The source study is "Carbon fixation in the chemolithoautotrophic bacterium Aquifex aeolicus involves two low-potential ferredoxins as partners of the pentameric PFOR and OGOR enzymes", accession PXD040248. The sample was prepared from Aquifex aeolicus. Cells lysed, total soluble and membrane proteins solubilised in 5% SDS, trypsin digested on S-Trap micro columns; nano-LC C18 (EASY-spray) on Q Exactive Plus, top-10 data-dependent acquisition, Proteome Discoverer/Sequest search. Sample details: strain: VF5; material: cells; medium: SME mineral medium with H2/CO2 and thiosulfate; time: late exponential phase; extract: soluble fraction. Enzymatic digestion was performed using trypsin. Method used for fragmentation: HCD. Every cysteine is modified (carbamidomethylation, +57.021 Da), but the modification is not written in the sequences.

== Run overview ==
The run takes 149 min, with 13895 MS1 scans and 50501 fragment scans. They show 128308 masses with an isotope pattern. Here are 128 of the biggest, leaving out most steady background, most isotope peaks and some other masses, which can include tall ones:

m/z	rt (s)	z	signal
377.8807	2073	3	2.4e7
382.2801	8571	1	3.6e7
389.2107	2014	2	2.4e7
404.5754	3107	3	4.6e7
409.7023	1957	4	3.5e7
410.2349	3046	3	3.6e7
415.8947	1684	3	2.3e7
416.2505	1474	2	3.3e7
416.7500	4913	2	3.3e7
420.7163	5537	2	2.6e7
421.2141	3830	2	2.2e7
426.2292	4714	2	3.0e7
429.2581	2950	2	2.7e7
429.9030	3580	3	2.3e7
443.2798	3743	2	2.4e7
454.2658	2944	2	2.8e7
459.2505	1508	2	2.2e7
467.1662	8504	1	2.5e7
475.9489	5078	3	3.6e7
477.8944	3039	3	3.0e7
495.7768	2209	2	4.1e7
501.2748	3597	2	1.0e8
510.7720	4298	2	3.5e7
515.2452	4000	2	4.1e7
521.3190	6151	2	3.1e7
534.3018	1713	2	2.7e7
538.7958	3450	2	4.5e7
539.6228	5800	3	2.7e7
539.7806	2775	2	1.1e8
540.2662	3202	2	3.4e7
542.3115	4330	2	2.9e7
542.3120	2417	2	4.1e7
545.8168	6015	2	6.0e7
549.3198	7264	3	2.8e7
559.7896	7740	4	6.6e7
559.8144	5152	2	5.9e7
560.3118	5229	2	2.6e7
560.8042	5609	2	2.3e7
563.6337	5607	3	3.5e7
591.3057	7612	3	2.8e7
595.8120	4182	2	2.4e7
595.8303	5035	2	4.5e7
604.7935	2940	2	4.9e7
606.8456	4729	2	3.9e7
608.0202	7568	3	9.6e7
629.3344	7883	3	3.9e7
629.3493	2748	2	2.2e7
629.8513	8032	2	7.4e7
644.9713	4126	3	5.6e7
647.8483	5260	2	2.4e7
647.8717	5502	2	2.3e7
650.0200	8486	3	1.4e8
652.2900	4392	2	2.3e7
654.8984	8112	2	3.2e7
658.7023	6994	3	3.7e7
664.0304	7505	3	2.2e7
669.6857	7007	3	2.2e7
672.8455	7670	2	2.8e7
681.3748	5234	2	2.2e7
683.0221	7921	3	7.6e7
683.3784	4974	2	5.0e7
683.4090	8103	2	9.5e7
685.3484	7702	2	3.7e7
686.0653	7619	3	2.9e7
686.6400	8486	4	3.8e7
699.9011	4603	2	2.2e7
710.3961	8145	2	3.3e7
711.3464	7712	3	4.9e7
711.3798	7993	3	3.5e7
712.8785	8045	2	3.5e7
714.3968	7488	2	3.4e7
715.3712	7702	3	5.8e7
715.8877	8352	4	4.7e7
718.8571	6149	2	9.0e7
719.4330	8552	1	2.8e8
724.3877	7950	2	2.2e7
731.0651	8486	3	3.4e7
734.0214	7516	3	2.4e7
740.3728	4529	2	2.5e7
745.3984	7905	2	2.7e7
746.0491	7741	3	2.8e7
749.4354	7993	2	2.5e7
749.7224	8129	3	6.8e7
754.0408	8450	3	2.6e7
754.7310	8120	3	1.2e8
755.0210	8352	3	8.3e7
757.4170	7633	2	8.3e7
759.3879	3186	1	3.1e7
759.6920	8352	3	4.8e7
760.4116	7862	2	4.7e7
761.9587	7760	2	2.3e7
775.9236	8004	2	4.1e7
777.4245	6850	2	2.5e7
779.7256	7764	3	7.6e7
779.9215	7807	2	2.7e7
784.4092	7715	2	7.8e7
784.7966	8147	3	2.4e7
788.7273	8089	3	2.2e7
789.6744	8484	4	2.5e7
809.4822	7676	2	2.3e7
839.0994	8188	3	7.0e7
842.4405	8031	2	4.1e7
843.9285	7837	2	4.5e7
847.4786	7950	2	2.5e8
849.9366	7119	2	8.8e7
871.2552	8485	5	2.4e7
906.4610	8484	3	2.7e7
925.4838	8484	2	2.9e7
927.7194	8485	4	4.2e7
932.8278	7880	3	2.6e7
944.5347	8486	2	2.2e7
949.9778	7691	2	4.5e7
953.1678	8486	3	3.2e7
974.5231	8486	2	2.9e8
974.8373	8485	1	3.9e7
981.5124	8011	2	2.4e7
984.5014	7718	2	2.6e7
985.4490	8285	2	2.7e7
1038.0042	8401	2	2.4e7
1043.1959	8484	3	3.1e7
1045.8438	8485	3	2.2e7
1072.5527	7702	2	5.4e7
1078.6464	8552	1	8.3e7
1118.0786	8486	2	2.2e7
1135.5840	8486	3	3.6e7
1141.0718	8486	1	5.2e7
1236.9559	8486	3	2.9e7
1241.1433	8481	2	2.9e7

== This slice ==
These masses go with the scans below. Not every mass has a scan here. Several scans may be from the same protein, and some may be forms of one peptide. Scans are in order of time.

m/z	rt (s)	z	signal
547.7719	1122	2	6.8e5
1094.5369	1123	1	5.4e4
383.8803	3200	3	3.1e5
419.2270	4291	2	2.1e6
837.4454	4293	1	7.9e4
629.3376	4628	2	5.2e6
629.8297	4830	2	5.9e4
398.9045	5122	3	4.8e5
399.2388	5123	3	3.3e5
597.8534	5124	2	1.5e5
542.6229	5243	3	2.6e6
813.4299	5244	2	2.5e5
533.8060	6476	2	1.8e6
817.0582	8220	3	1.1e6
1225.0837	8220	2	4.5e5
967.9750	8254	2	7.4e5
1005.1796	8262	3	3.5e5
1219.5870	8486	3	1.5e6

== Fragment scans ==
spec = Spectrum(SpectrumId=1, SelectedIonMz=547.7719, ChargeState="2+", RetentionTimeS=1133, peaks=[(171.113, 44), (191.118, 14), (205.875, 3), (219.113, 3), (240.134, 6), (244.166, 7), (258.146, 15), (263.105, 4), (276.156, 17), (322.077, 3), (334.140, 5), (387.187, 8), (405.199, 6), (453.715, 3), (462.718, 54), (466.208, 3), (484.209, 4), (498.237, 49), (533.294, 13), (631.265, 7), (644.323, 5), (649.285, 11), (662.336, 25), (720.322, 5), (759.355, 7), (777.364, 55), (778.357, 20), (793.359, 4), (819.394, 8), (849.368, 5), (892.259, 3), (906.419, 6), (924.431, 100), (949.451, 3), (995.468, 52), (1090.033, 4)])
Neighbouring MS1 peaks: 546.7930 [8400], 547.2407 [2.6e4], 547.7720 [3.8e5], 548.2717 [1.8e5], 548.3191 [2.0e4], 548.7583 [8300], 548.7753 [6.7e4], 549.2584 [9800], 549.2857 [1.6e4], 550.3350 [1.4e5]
Fragment annotation: y7 924.431, y6 777.364, y7++ 462.718, y8 995.468, y8++ 498.237, b2 171.113, y5 662.336, y2 276.156, y2-H2O 258.146, internal AF-CO 191.118, y4 533.294, b7 819.394, y3-H2O 387.187, y6-H2O 759.355, y7-H2O 906.419, y3 405.199, y5-H2O 644.323, internal AFD 334.140, internal FD 263.105, y7-H2O++ 453.715, internal AF 219.113, b8-NH3++ 466.208
Best match: VAFDEKEEK
Estimated confidence: 99%
Other candidates: none
From: FAD dependent oxidoreductase domain-containing protein (aq_707, O66924)

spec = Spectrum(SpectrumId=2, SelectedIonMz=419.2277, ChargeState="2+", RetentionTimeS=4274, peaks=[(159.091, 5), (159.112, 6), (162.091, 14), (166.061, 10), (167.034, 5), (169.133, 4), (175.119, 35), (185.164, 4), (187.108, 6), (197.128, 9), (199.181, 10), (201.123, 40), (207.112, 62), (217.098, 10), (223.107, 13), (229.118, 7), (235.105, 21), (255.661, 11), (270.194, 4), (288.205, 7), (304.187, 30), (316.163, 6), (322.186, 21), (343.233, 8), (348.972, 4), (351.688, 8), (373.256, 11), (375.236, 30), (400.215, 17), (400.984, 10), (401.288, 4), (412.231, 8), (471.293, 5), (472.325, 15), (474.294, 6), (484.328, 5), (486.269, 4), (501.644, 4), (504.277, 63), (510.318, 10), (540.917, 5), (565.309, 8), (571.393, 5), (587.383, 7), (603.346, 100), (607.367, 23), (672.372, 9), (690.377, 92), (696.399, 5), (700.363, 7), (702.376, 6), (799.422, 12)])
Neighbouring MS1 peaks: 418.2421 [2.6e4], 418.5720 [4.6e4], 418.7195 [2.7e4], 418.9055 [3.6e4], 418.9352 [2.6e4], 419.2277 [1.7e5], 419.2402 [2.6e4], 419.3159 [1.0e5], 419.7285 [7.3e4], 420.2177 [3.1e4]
Fragment annotation: y5 603.346, y6 690.377, y4 504.277, a2 207.112, internal SL 201.123, y1 175.119, y3 375.236, b2 235.105, b2-H2O 217.098, y6-H2O 672.372, internal VE 229.118, y2 288.205, internal SV-CO 159.112, b3-H2O 316.163, internal SV 187.108, y4-H2O 486.269, y2-H2O 270.194
Best match: FSVESLR
Estimated confidence: 99%
Other candidates: none
From: FAD dependent oxidoreductase domain-containing protein (aq_707, O66924)

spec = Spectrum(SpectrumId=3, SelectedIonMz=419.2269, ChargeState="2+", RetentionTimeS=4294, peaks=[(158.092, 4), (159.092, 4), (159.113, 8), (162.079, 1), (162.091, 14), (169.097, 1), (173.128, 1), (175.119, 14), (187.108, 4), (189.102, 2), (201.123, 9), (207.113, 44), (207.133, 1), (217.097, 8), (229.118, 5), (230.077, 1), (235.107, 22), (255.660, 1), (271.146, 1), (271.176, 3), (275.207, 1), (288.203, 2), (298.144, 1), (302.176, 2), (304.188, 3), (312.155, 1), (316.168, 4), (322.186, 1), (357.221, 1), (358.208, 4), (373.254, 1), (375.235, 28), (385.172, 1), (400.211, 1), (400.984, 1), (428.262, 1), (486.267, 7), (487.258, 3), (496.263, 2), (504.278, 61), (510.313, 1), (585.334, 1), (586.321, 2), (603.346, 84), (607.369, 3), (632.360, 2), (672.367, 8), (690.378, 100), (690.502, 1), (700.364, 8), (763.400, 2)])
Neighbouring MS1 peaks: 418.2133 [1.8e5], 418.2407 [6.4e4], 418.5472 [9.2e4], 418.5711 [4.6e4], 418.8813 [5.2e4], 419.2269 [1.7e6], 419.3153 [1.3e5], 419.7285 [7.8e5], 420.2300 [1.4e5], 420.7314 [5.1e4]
The same precursor as scan 2 and at about the same time. The peaks in common include that scan's b2, y1, y2, y3, y4, y5 and y6.
Fragment annotation: y6 690.378, y5 603.346, y4 504.278, a2 207.113, y3 375.235, b2 235.107, y1 175.119, internal SL 201.123, y6-H2O 672.367, b2-H2O 217.097, internal SV-CO 159.113, y4-H2O 486.267, internal VE 229.118, internal SV 187.108, b3-H2O 316.168, y1-NH3 158.092, y3-NH3 358.208, y2-NH3 271.176, y5-NH3 586.321, y2 288.203, y5++ 302.176, y5-H2O 585.334, internal SL-CO 173.128, y3-H2O 357.221, internal SV-H2O 169.097
Best match: FSVESLR
Estimated confidence: 99%
Other candidates: none
From: FAD dependent oxidoreductase domain-containing protein (aq_707, O66924)

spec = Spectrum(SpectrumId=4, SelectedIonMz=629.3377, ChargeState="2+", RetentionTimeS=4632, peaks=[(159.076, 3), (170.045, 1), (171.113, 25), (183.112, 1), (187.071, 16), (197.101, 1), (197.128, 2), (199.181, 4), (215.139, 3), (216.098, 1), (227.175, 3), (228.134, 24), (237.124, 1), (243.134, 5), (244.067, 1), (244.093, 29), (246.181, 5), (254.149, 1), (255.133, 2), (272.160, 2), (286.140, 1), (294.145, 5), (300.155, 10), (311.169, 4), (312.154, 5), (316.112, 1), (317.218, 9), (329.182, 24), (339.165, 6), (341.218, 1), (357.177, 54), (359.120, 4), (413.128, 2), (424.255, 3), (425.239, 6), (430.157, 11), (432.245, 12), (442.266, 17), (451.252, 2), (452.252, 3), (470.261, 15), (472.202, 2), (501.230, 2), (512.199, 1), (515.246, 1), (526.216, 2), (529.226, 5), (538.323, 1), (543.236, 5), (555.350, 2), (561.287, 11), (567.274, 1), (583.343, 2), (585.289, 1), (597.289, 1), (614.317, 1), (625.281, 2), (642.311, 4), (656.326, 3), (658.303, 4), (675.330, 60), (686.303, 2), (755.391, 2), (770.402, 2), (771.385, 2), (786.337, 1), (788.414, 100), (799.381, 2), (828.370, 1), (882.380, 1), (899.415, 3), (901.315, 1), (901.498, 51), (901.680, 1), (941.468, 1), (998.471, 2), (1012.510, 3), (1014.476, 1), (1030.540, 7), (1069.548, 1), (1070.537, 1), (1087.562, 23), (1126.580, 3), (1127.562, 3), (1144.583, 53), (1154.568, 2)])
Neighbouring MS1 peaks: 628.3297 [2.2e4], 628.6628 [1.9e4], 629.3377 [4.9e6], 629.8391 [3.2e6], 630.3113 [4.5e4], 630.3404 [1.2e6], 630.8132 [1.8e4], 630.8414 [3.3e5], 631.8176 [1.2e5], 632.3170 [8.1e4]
Fragment annotation: y7 788.414, y6 675.330, b4 357.177, y11 1144.583, y8 901.498, internal NE 244.093, b2 171.113, a4 329.182, b3 228.134, y10 1087.562, a5 442.266, internal GE 187.071, b5 470.261, y4 432.245, y5 561.287, internal NEDA 430.157, internal GEI 300.155, y3 317.218, y9 1030.540, b4-H2O 339.165, y2 246.181, internal EI 243.134, internal II-CO 199.181, internal NED 359.120, y6-NH3 658.303, internal GE-CO 159.076, y11-NH3 1127.562, internal II 227.175, b5-H2O 452.252, y11-H2O 1126.580, internal EI-CO 215.139, internal INED 472.202, y7-NH3 771.385, b6 583.343, y7-H2O 770.402, y8++ 451.252, a6 555.350, internal NE-CO 216.098, internal DAV 286.140, internal IIN 341.218, internal EDA 316.112, y10-NH3 1070.537, y10-H2O 1069.548
Best match: LGGEIINEDAVK
Estimated confidence: 99%
Other candidates: none
From: FAD dependent oxidoreductase domain-containing protein (aq_707, O66924)

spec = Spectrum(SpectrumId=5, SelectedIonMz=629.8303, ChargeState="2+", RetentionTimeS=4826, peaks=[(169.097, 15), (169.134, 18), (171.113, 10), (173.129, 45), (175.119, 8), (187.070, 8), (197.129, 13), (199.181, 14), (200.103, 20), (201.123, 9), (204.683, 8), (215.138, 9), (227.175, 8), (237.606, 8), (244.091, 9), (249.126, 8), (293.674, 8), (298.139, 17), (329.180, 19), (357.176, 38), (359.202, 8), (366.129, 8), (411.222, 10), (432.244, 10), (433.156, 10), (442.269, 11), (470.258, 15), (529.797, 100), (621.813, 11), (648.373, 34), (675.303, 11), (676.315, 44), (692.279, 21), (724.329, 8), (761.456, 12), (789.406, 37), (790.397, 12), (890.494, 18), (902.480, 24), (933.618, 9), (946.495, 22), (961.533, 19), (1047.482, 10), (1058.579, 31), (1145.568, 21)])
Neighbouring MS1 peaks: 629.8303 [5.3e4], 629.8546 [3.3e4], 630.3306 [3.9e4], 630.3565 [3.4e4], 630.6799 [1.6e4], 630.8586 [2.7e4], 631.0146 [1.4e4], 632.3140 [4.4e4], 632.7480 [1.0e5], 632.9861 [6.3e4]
Compared with scan 4, this peptide measures about 0.99 Da heavier. Shared peaks include that scan's b2, b4, b5 and y4. Shifted by that mass: that scan's y6 to 676.315, y7 to 789.406, y8 to 902.480, y11 to 1145.568.
Fragment annotation: y6 676.315, b4 357.176, y7 789.406, y8 902.480, y11 1145.568, a4 329.180, b5 470.258, a5 442.269, b2 171.113, y4 432.244, internal GGE 244.091
Best match: LGGEIIN[+0.9840]EDAVK
Estimated confidence: 95%
Other candidates: none
From: FAD dependent oxidoreductase domain-containing protein (aq_707, O66924)

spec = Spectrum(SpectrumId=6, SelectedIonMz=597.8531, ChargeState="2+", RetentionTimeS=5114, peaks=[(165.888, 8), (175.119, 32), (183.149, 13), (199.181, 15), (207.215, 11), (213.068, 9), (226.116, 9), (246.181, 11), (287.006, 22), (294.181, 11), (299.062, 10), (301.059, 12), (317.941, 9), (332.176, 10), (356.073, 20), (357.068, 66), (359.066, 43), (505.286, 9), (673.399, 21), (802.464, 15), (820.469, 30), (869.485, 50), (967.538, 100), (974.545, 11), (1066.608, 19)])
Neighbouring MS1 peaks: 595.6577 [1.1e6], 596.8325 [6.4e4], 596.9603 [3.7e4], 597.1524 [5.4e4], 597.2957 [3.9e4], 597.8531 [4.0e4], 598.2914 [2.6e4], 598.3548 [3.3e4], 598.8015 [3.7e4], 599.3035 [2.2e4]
Fragment annotation: y8 967.538, y1 175.119, y7 820.469, y6 673.399, y9 1066.608, y7-H2O 802.464, b4-NH3 505.286
Best match: KVFFSQGILR
Estimated confidence: 99%
Other candidates: none
From: FAD dependent oxidoreductase domain-containing protein (aq_707, O66924)

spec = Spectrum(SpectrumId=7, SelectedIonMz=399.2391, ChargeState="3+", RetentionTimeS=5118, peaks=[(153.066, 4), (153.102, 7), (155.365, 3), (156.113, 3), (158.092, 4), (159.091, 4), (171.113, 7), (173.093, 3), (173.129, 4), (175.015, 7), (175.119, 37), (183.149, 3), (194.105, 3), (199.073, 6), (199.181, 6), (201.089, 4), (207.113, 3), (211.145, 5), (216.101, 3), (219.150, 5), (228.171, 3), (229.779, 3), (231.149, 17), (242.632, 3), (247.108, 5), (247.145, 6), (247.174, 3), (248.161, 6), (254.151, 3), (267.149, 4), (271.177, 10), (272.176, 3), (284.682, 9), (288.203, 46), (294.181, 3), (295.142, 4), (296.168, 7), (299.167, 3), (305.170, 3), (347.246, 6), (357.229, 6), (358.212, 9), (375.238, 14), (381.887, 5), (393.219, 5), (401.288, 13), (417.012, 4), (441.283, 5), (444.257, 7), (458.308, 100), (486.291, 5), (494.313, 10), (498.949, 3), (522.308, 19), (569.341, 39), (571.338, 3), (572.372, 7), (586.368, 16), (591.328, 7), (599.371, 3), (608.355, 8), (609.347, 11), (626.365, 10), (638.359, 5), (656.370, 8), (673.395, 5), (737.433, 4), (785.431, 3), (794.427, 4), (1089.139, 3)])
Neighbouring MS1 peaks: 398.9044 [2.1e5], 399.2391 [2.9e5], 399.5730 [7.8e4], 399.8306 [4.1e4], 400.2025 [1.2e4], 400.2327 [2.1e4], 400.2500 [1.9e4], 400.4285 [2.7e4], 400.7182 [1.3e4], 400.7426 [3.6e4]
Fragment annotation: y4 458.308, y2 288.203, y5-NH3 569.341, y1 175.119, b4 522.308, y5 586.368, b3 375.238, y3 401.288, b5 609.347, y2-NH3 271.177, a4 494.313, b3-NH3 358.212, y6-NH3 656.370, internal GI 171.113, b5-H2O++ 296.168, b5-H2O 591.328, a3 347.246, b3-H2O 357.229, internal VF 247.145, y6 673.395, internal VF-CO 219.150, b2-NH3 211.145, y4-NH3 441.283, y1-NH3 158.092, b7 794.427, internal FF 295.142, internal FF-CO 267.149, b5++ 305.170, b2 228.171
Best match: KVFFSQGILR picked at isotope +1
Estimated confidence: 99%
Other candidates: none
From: FAD dependent oxidoreductase domain-containing protein (aq_707, O66924)

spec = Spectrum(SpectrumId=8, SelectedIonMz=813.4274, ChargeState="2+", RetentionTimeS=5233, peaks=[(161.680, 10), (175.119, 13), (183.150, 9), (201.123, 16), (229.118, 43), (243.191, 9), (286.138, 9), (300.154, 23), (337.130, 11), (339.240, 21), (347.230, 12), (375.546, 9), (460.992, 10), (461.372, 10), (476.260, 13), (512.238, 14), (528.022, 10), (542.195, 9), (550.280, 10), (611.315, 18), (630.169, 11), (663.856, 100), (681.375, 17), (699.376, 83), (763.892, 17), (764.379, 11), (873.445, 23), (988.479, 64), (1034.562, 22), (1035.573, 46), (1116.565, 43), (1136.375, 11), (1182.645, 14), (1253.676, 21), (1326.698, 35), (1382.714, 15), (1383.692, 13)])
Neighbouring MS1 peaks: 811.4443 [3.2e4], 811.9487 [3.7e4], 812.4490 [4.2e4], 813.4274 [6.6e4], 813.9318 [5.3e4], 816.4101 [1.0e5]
Fragment annotation: y11++ 663.856, y12++ 699.376, y8 988.479, y9 1116.565, b2 229.118, y11 1326.698, b3 300.154, y7 873.445, internal PLK 339.240, y5 611.315, y13++ 763.892, a2 201.123, y4 512.238, y1 175.119, y9-NH3++ 550.280
Best match: VEAPLKDYVVYSSR
Estimated confidence: 99%
Other candidates: none
From: FAD dependent oxidoreductase domain-containing protein (aq_707, O66924)

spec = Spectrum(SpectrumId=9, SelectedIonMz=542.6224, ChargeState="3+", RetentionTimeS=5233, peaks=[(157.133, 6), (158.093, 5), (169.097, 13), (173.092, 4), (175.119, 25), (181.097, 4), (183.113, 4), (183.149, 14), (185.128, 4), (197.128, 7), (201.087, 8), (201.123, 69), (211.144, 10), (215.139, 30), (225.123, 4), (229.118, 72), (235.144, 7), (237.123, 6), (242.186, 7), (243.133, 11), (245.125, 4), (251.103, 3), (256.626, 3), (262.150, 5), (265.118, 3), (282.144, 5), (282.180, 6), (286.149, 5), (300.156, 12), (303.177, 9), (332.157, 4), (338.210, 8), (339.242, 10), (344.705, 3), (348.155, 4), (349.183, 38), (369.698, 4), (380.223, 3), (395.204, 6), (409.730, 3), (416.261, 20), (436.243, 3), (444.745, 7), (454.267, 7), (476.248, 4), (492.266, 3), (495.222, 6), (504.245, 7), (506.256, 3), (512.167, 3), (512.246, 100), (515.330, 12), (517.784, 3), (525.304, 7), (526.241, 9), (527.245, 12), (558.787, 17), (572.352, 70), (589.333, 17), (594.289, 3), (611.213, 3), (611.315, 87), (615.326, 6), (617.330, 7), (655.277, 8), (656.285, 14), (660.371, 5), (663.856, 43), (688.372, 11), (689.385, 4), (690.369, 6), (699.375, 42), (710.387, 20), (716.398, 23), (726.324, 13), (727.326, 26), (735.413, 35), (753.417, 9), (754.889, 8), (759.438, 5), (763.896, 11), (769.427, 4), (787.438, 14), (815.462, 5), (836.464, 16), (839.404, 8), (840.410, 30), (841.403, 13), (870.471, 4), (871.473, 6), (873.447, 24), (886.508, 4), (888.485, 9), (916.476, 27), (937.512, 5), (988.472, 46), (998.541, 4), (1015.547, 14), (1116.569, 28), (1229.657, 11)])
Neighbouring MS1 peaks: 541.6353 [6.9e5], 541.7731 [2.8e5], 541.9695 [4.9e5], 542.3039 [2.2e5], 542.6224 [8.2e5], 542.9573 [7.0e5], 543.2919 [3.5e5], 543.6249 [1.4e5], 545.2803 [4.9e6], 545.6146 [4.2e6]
The same neutral mass as scan 8, at another charge and at about the same time. Recurring here: scan 8's y4, y5, y7, y8, y9, y11++, y12++ and y13++.
Fragment annotation: y4 512.246, y5 611.315, b2 229.118, a2 201.123, y8 988.472, y11++ 663.856, y12++ 699.375, y3 349.183, y9 1116.569, b8 916.476, y1 175.119, y7 873.447, internal PLKDYV 716.398, y6 710.387, y9++ 558.787, internal PL-CO 183.149, b9 1015.547, internal AP 169.097, b3 300.156, y13++ 763.896, y10 1229.657, internal PLK 339.242, internal PL 211.144, b7 753.417, y13-H2O++ 754.889, internal EA 201.087, internal PLKD 454.267, internal PLKDY 617.330, y10++ 615.326, internal APL 282.180, y12-H2O++ 690.369, y4-NH3 495.222, b3-H2O 282.144, y1-NH3 158.093, y2 262.150, y2-NH3 245.125, y3-NH3 332.157, internal EA-CO 173.092, y5-NH3 594.289, y4++ 256.626, internal YS 251.103
Best match: VEAPLKDYVVYSSR
Estimated confidence: 99%
Other candidates: none
From: FAD dependent oxidoreductase domain-containing protein (aq_707, O66924)
Likely co-fragmented peptide: IKEAFPTTYGVIQR (3+), giving b2 242.186, y2 303.177, y3 416.261, y4 515.330, y5 572.352, b5 589.333, y6 735.413, b7 787.438, y7 836.464, b8 888.485, y8 937.512

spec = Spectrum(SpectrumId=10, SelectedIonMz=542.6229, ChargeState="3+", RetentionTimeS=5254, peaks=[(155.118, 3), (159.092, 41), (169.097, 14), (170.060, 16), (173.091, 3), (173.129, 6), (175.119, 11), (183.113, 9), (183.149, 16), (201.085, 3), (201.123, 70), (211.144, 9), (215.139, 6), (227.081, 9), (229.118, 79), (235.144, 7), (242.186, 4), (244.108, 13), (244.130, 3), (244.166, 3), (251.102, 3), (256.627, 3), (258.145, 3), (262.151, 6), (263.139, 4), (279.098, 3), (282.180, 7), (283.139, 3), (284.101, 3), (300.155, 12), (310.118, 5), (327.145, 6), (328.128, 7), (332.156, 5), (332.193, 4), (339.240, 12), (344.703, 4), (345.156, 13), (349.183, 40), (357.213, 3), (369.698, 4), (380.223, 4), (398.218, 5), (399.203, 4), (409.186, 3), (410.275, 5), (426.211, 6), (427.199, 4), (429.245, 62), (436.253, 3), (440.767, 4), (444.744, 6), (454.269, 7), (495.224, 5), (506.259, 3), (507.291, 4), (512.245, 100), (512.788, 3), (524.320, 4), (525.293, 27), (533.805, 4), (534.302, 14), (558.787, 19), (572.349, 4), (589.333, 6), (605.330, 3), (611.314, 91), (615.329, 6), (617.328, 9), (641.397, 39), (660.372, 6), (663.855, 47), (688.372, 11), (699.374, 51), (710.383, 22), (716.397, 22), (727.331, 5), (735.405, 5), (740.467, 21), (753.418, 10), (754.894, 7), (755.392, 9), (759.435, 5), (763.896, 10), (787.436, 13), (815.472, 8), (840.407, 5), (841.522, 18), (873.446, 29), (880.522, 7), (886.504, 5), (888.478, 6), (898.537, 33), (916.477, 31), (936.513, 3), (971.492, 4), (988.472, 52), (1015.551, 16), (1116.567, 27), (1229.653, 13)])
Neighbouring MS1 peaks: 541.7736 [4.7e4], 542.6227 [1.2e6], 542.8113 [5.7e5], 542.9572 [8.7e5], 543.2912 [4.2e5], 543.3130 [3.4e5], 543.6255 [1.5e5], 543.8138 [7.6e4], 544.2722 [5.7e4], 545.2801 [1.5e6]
The same precursor as scan 9 and at about the same time. Shared peaks include that scan's y8, y9, y9++, y10, y10++, y11++, y12++ and y13++.
Fragment annotation: y4 512.245, y5 611.314, b2 229.118, a2 201.123, y8 988.472, y12++ 699.374, y11++ 663.855, y3 349.183, b8 916.477, y7 873.446, y9 1116.567, y6 710.383, internal PLKDYV 716.397, y9++ 558.787, b9 1015.551, internal PL-CO 183.149, internal AP 169.097, y10 1229.653, b3 300.155, internal PLK 339.240, y1 175.119, b7 753.418, y13++ 763.896, internal PL 211.144, y13-H2O++ 13C 755.392, internal PLKDY 617.328, internal YV-CO 235.144, internal APL 282.180, y13-H2O++ 754.894, internal PLKD 454.269, a8 888.478, y10++ 615.329, y2 262.151, y4-NH3 495.224, internal APLK 410.275, y3-NH3 332.156, b7-H2O 735.405, internal LK 242.186, internal YV 263.139, internal EA-CO 173.091, internal EA 201.085, internal KD 244.130, y4++ 256.627, internal DY 279.098, internal LKD 357.213, internal YS 251.102, internal KDYV 506.259
Best match: VEAPLKDYVVYSSR
Estimated confidence: 99%
Other candidates: none
From: FAD dependent oxidoreductase domain-containing protein (aq_707, O66924)
Likely co-fragmented peptide: WGTVVLPGQK (2+), giving b2 244.108, y3 332.193, b3 345.156, y4 429.245, y6 641.397, y7 740.467, y9 898.537

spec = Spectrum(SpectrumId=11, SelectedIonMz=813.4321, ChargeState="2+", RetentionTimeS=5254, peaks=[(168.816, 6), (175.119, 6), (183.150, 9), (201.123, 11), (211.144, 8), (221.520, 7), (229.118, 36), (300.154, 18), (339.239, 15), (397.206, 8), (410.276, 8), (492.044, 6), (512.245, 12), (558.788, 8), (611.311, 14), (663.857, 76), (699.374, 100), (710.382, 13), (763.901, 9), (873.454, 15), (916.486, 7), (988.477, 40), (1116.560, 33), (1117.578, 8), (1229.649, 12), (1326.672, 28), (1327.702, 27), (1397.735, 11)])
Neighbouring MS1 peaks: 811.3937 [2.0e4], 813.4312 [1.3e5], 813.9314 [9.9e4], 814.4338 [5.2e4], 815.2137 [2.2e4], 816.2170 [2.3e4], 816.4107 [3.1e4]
The same neutral mass as scan 10, in a different charge state and at about the same time. The peaks in common include that scan's y7, y8, y9, y9++, y10, y11++, y12++ and y13++.
Fragment annotation: y12++ 699.374, y11++ 663.857, y8 988.477, b2 229.118, y9 1116.560, b3 300.154, y7 873.454, internal PLK 339.239, y5 611.311, y6 710.382, y10 1229.649, y4 512.245, a2 201.123, y12 1397.735, internal PL-CO 183.150, y13++ 763.901, b4 397.206, internal PL 211.144, y9++ 558.788, internal APLK 410.276, b8 916.486, y1 175.119
Best match: VEAPLKDYVVYSSR
Estimated confidence: 99%
Other candidates: none
From: FAD dependent oxidoreductase domain-containing protein (aq_707, O66924)

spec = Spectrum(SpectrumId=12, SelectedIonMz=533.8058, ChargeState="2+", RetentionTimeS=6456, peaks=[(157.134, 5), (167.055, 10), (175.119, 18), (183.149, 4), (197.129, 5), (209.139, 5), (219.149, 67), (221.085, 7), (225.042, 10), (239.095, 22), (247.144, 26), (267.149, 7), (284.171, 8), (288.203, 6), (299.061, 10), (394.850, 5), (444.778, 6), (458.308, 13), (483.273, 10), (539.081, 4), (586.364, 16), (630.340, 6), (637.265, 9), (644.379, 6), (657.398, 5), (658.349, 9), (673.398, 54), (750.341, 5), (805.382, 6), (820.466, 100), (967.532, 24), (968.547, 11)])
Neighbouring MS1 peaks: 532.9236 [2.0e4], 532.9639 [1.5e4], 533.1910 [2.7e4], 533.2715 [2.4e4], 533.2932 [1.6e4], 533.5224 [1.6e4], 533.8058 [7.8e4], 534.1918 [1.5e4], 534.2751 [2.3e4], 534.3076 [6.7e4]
Relative to scan 6, this peptide measures about 128.09 Da lighter. The peaks in common include that scan's y1, y6, y7 and y8.
Fragment annotation: y7 820.466, a2 219.149, y6 673.398, b2 247.144, y8 967.532, y1 175.119, y5 586.364, y4 458.308, y2 288.203
Best match: VFFSQGILR
Estimated confidence: 99%
Other candidates: none
From: FAD dependent oxidoreductase domain-containing protein (aq_707, O66924)

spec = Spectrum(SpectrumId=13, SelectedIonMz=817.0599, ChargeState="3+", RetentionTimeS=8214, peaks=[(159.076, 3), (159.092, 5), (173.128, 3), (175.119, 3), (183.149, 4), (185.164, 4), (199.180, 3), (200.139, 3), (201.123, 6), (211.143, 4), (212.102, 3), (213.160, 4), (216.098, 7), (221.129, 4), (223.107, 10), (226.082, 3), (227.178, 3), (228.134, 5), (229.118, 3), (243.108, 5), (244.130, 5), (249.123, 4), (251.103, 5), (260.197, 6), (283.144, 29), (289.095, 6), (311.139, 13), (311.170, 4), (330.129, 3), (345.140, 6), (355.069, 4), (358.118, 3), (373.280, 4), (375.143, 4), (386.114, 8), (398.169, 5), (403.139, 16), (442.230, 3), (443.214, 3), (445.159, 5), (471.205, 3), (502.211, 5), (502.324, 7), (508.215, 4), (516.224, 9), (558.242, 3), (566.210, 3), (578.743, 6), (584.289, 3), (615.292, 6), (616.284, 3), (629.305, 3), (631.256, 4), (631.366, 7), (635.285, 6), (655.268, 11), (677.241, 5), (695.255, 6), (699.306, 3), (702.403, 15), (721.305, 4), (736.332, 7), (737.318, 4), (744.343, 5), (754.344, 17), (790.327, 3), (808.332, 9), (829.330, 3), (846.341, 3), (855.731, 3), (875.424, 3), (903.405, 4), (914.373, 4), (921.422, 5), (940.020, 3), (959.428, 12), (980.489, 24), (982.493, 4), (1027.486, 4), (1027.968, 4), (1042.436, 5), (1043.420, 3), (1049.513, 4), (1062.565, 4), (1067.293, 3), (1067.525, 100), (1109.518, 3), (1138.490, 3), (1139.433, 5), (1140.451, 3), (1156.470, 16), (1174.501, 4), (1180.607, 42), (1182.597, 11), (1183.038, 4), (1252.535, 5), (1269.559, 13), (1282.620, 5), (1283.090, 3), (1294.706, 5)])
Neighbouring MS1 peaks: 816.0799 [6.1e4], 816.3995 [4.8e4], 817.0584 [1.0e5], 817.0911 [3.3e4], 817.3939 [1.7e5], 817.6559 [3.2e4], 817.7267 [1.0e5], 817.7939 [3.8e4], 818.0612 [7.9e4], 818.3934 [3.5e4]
Fragment annotation: y9 1067.525, y10 1180.607, a2 283.144, y8 980.489, b6 754.344, internal CQN 403.139, b9 1156.470, y6 702.403, b2 311.139, b10 1269.559, b5 655.268, internal YS-CO 223.107, internal CQNL 516.224, y4 502.324, b6-H2O 736.332, internal SQ 216.098, y5 631.366, y2 260.197, internal CQ 289.095, internal SQE 345.140, internal IS 201.123, internal QN 243.108, b9-NH3 1139.433, b8 1042.436, internal DAEE 445.159, b10-NH3 1252.535, internal VCQN 502.211, b3 398.169, internal YS 251.103, internal NL 228.134, y9-H2O 1049.513, y3 373.280, b6-NH3 737.318, b7 914.373, b4-H2O 508.215, internal AEE 330.129, internal IS-CO 173.128, internal EV 229.118, internal NL-CO 200.139, internal AEEL 443.214
Best match: FYSQEVCQNLISYDAEELLK
Estimated confidence: 99%
Other candidates: none
From: FAD dependent oxidoreductase domain-containing protein (aq_707, O66924)

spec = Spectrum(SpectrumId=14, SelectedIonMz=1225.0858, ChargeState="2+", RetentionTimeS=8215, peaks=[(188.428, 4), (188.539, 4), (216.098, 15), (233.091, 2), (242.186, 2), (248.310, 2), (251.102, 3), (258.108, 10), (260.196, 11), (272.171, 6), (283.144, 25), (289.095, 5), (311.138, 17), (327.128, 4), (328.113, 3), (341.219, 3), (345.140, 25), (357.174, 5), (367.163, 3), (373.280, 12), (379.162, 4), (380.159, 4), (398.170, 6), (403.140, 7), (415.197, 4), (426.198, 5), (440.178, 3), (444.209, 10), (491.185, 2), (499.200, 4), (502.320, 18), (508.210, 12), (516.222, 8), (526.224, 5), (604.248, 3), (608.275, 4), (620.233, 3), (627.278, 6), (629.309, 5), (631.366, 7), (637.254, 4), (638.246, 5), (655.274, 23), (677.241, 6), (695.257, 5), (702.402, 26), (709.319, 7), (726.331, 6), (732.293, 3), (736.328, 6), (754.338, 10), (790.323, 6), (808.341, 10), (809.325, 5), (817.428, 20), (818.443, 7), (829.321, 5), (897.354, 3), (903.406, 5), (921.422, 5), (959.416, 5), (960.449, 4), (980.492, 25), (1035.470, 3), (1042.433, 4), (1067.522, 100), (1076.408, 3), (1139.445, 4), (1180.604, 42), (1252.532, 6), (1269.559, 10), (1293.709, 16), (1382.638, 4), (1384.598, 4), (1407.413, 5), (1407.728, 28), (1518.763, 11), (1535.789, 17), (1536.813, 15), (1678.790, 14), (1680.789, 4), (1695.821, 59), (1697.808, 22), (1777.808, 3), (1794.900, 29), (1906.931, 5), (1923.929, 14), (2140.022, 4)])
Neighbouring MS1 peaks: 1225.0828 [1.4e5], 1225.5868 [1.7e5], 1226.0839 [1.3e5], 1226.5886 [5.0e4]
The same neutral mass as scan 13, in a different charge state and at about the same time. Shared peaks include scan 13's y2, y3, y4, y5, y6, y8, y9 and y10.
Fragment annotation: y9 1067.522, y14 1695.821, y10 1180.604, y15 1794.900, y12 1407.728, y6 702.402, y8 980.492, internal SQE 345.140, a2 283.144, b5 655.274, y7 817.428, y4 502.320, y13 1535.789, b2 311.138, internal SQ 216.098, y14-NH3 1678.790, y16 1923.929, y3 373.280, y13-NH3 1518.763, y2 260.196, internal QE 258.108, b10 1269.559, internal SQEV 444.209, b6 754.338, internal CQNL 516.222, internal CQN 403.140, y5 631.366, b10-NH3 1252.532, a5 627.278, b3 398.170, b6-H2O 736.328, internal CQ 289.095, b4 526.224, b5-NH3 638.246, internal QEV 357.174, b3-H2O 380.159, b8 1042.433, b9-NH3 1139.445, b5-H2O 637.254, internal SQE-H2O 327.128, internal YSQ 379.162, b11 1382.638, internal YS 251.102, internal NLI 341.219, y2-H2O 242.186, internal YS-H2O 233.091
Best match: FYSQEVCQNLISYDAEELLK
Estimated confidence: 99%
Other candidates: none
From: FAD dependent oxidoreductase domain-containing protein (aq_707, O66924)

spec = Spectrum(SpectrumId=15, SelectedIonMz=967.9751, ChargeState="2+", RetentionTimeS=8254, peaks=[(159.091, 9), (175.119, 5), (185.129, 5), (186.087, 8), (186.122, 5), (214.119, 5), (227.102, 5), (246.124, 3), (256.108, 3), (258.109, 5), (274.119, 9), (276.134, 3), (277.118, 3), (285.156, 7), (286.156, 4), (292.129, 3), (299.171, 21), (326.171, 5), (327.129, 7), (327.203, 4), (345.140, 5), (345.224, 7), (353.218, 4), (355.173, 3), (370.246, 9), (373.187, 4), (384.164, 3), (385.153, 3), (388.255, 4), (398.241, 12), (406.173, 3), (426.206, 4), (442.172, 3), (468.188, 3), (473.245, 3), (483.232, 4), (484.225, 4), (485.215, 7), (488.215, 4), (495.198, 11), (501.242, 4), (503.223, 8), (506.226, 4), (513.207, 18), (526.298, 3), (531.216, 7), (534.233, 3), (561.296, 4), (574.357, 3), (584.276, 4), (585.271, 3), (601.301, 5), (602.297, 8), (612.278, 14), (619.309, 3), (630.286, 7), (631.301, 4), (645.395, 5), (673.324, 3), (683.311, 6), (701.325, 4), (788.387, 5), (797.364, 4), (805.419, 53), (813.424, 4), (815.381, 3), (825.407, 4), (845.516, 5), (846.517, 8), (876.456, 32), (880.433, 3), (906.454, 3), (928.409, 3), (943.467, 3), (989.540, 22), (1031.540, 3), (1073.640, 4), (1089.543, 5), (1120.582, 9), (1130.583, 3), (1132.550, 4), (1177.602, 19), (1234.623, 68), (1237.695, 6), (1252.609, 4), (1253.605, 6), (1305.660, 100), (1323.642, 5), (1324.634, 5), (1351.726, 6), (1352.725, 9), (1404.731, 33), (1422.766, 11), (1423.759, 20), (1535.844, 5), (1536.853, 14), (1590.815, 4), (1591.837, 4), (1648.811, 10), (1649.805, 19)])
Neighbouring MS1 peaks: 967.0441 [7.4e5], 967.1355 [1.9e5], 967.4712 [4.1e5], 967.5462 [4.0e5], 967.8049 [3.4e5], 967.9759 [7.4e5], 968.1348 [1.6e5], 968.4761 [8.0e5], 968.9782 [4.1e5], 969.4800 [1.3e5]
Fragment annotation: y13 1305.660, y12 1234.623, y7 805.419, y14 1404.731, y8 876.456, y9 989.540, y11 1177.602, b5-H2O 513.207, b6-H2O 612.278, y10 1120.582, immonium W 159.091, internal SW 274.119, a5 503.223, a6 602.297, internal AGG 186.087, b5 531.216, y3 345.224, b4-H2O 327.129, b6 630.286, internal VAGG 285.156, b7-H2O 683.311, y7-NH3 788.387, b4 345.140, y1 175.119, b3 258.109, b9-H2O 797.364, y15 1590.815, y5 561.296, internal WV 286.156, b7 701.325, internal SWV 373.187, internal SW-CO 246.124, internal SW-H2O 256.108
Best match: EGASWVAGGMLAPFSEGLR
Estimated confidence: 99%
Other candidates: none
From: FAD dependent oxidoreductase domain-containing protein (aq_707, O66924)
Likely co-fragmented peptide: IANVLADYNISIASVLQK (2+), giving b2 185.129, b3 299.171, y3 388.255, b4 398.241, y5 574.357, y6 645.395

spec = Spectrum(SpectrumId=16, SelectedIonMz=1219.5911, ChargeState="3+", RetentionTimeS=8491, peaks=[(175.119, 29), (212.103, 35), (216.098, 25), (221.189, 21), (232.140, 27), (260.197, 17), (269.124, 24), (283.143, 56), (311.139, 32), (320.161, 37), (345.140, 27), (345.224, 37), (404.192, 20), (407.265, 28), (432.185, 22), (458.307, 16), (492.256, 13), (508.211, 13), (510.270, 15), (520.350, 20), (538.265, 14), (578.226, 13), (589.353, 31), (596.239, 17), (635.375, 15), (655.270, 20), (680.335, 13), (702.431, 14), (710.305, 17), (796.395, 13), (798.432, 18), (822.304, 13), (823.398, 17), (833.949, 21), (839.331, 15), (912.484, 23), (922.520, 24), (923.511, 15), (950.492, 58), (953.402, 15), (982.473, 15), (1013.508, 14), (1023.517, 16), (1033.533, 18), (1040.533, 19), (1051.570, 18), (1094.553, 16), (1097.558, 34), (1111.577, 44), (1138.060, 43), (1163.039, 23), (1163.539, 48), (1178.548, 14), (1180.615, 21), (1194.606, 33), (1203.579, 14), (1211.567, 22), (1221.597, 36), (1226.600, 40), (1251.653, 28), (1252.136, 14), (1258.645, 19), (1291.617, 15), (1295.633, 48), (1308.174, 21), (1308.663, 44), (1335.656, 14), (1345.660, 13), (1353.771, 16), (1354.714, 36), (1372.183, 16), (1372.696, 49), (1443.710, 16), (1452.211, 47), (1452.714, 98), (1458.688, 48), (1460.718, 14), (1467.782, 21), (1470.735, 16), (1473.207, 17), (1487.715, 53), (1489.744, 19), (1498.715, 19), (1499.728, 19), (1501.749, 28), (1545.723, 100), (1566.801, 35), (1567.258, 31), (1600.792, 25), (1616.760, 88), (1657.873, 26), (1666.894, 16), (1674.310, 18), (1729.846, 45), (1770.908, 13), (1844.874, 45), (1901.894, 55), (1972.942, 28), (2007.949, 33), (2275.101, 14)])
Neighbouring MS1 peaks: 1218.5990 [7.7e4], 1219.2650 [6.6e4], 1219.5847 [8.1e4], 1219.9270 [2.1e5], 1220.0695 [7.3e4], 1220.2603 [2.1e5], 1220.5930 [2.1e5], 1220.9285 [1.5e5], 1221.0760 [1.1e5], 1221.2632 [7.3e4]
Relative to scan 13, this peptide measures about 1207.59 Da heavier. Shared peaks include scan 13's b2 and b5. Moved by the same mass: that scan's y2 to 1467.782 (y12 here), y9 to 2275.101 (y19 here).
Fragment annotation: y24++ 13C 1452.714, y8 950.492, a2 283.143, y23++ 13C 1372.696, y24++ 1452.211, y19++ 1138.060, y10 1226.600, y11 1354.714, y9 1097.558, y20++ 1194.606, b2 311.139, y1 175.119, y25++ 1501.749, internal SQE 345.140, y22++ 1308.174, y12 1467.782, b5 655.270, y24-NH3++ 1443.710, y23++ 1372.183, y18++ 1094.553, y19 2275.101, b4-H2O 508.211
Best match: FYSQEVCQNLISYDAEELLKEFPYLSSEVR
Estimated confidence: 90%
Other candidates: none
From: FAD dependent oxidoreductase domain-containing protein (aq_707, O66924)

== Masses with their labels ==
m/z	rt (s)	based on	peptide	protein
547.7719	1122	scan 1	VAFDEKEEK	FAD dependent oxidoreductase domain-containing protein (O66924)
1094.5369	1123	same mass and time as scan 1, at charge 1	VAFDEKEEK	FAD dependent oxidoreductase domain-containing protein (O66924)
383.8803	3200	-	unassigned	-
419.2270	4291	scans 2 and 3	FSVESLR	FAD dependent oxidoreductase domain-containing protein (O66924)
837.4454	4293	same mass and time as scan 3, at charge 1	FSVESLR	FAD dependent oxidoreductase domain-containing protein (O66924)
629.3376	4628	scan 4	LGGEIINEDAVK	FAD dependent oxidoreductase domain-containing protein (O66924)
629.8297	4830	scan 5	LGGEIIN[+0.9840]EDAVK	FAD dependent oxidoreductase domain-containing protein (O66924)
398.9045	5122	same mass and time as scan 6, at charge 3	KVFFSQGILR	FAD dependent oxidoreductase domain-containing protein (O66924)
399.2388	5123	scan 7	KVFFSQGILR picked at isotope +1	FAD dependent oxidoreductase domain-containing protein (O66924)
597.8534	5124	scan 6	KVFFSQGILR	FAD dependent oxidoreductase domain-containing protein (O66924)
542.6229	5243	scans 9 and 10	VEAPLKDYVVYSSR	FAD dependent oxidoreductase domain-containing protein (O66924)
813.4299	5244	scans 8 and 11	VEAPLKDYVVYSSR	FAD dependent oxidoreductase domain-containing protein (O66924)
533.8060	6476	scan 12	VFFSQGILR	FAD dependent oxidoreductase domain-containing protein (O66924)
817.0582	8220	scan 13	FYSQEVCQNLISYDAEELLK	FAD dependent oxidoreductase domain-containing protein (O66924)
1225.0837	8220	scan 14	FYSQEVCQNLISYDAEELLK	FAD dependent oxidoreductase domain-containing protein (O66924)
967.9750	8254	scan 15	EGASWVAGGMLAPFSEGLR	FAD dependent oxidoreductase domain-containing protein (O66924)
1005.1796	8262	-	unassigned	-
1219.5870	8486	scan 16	FYSQEVCQNLISYDAEELLKEFPYLSSEVR	FAD dependent oxidoreductase domain-containing protein (O66924)

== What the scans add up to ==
- Scans 1, 2, 3, 4, 5, 6, 7, 8, 9, 10, 11, 12, 13, 14, 15 and 16: 9 peptides of FAD dependent oxidoreductase domain-containing protein (aq_707, O66924). These scans cover residues 35-53, 59-65, 81-99, 107-136, 163-174 and 223-236 of its 353 residues.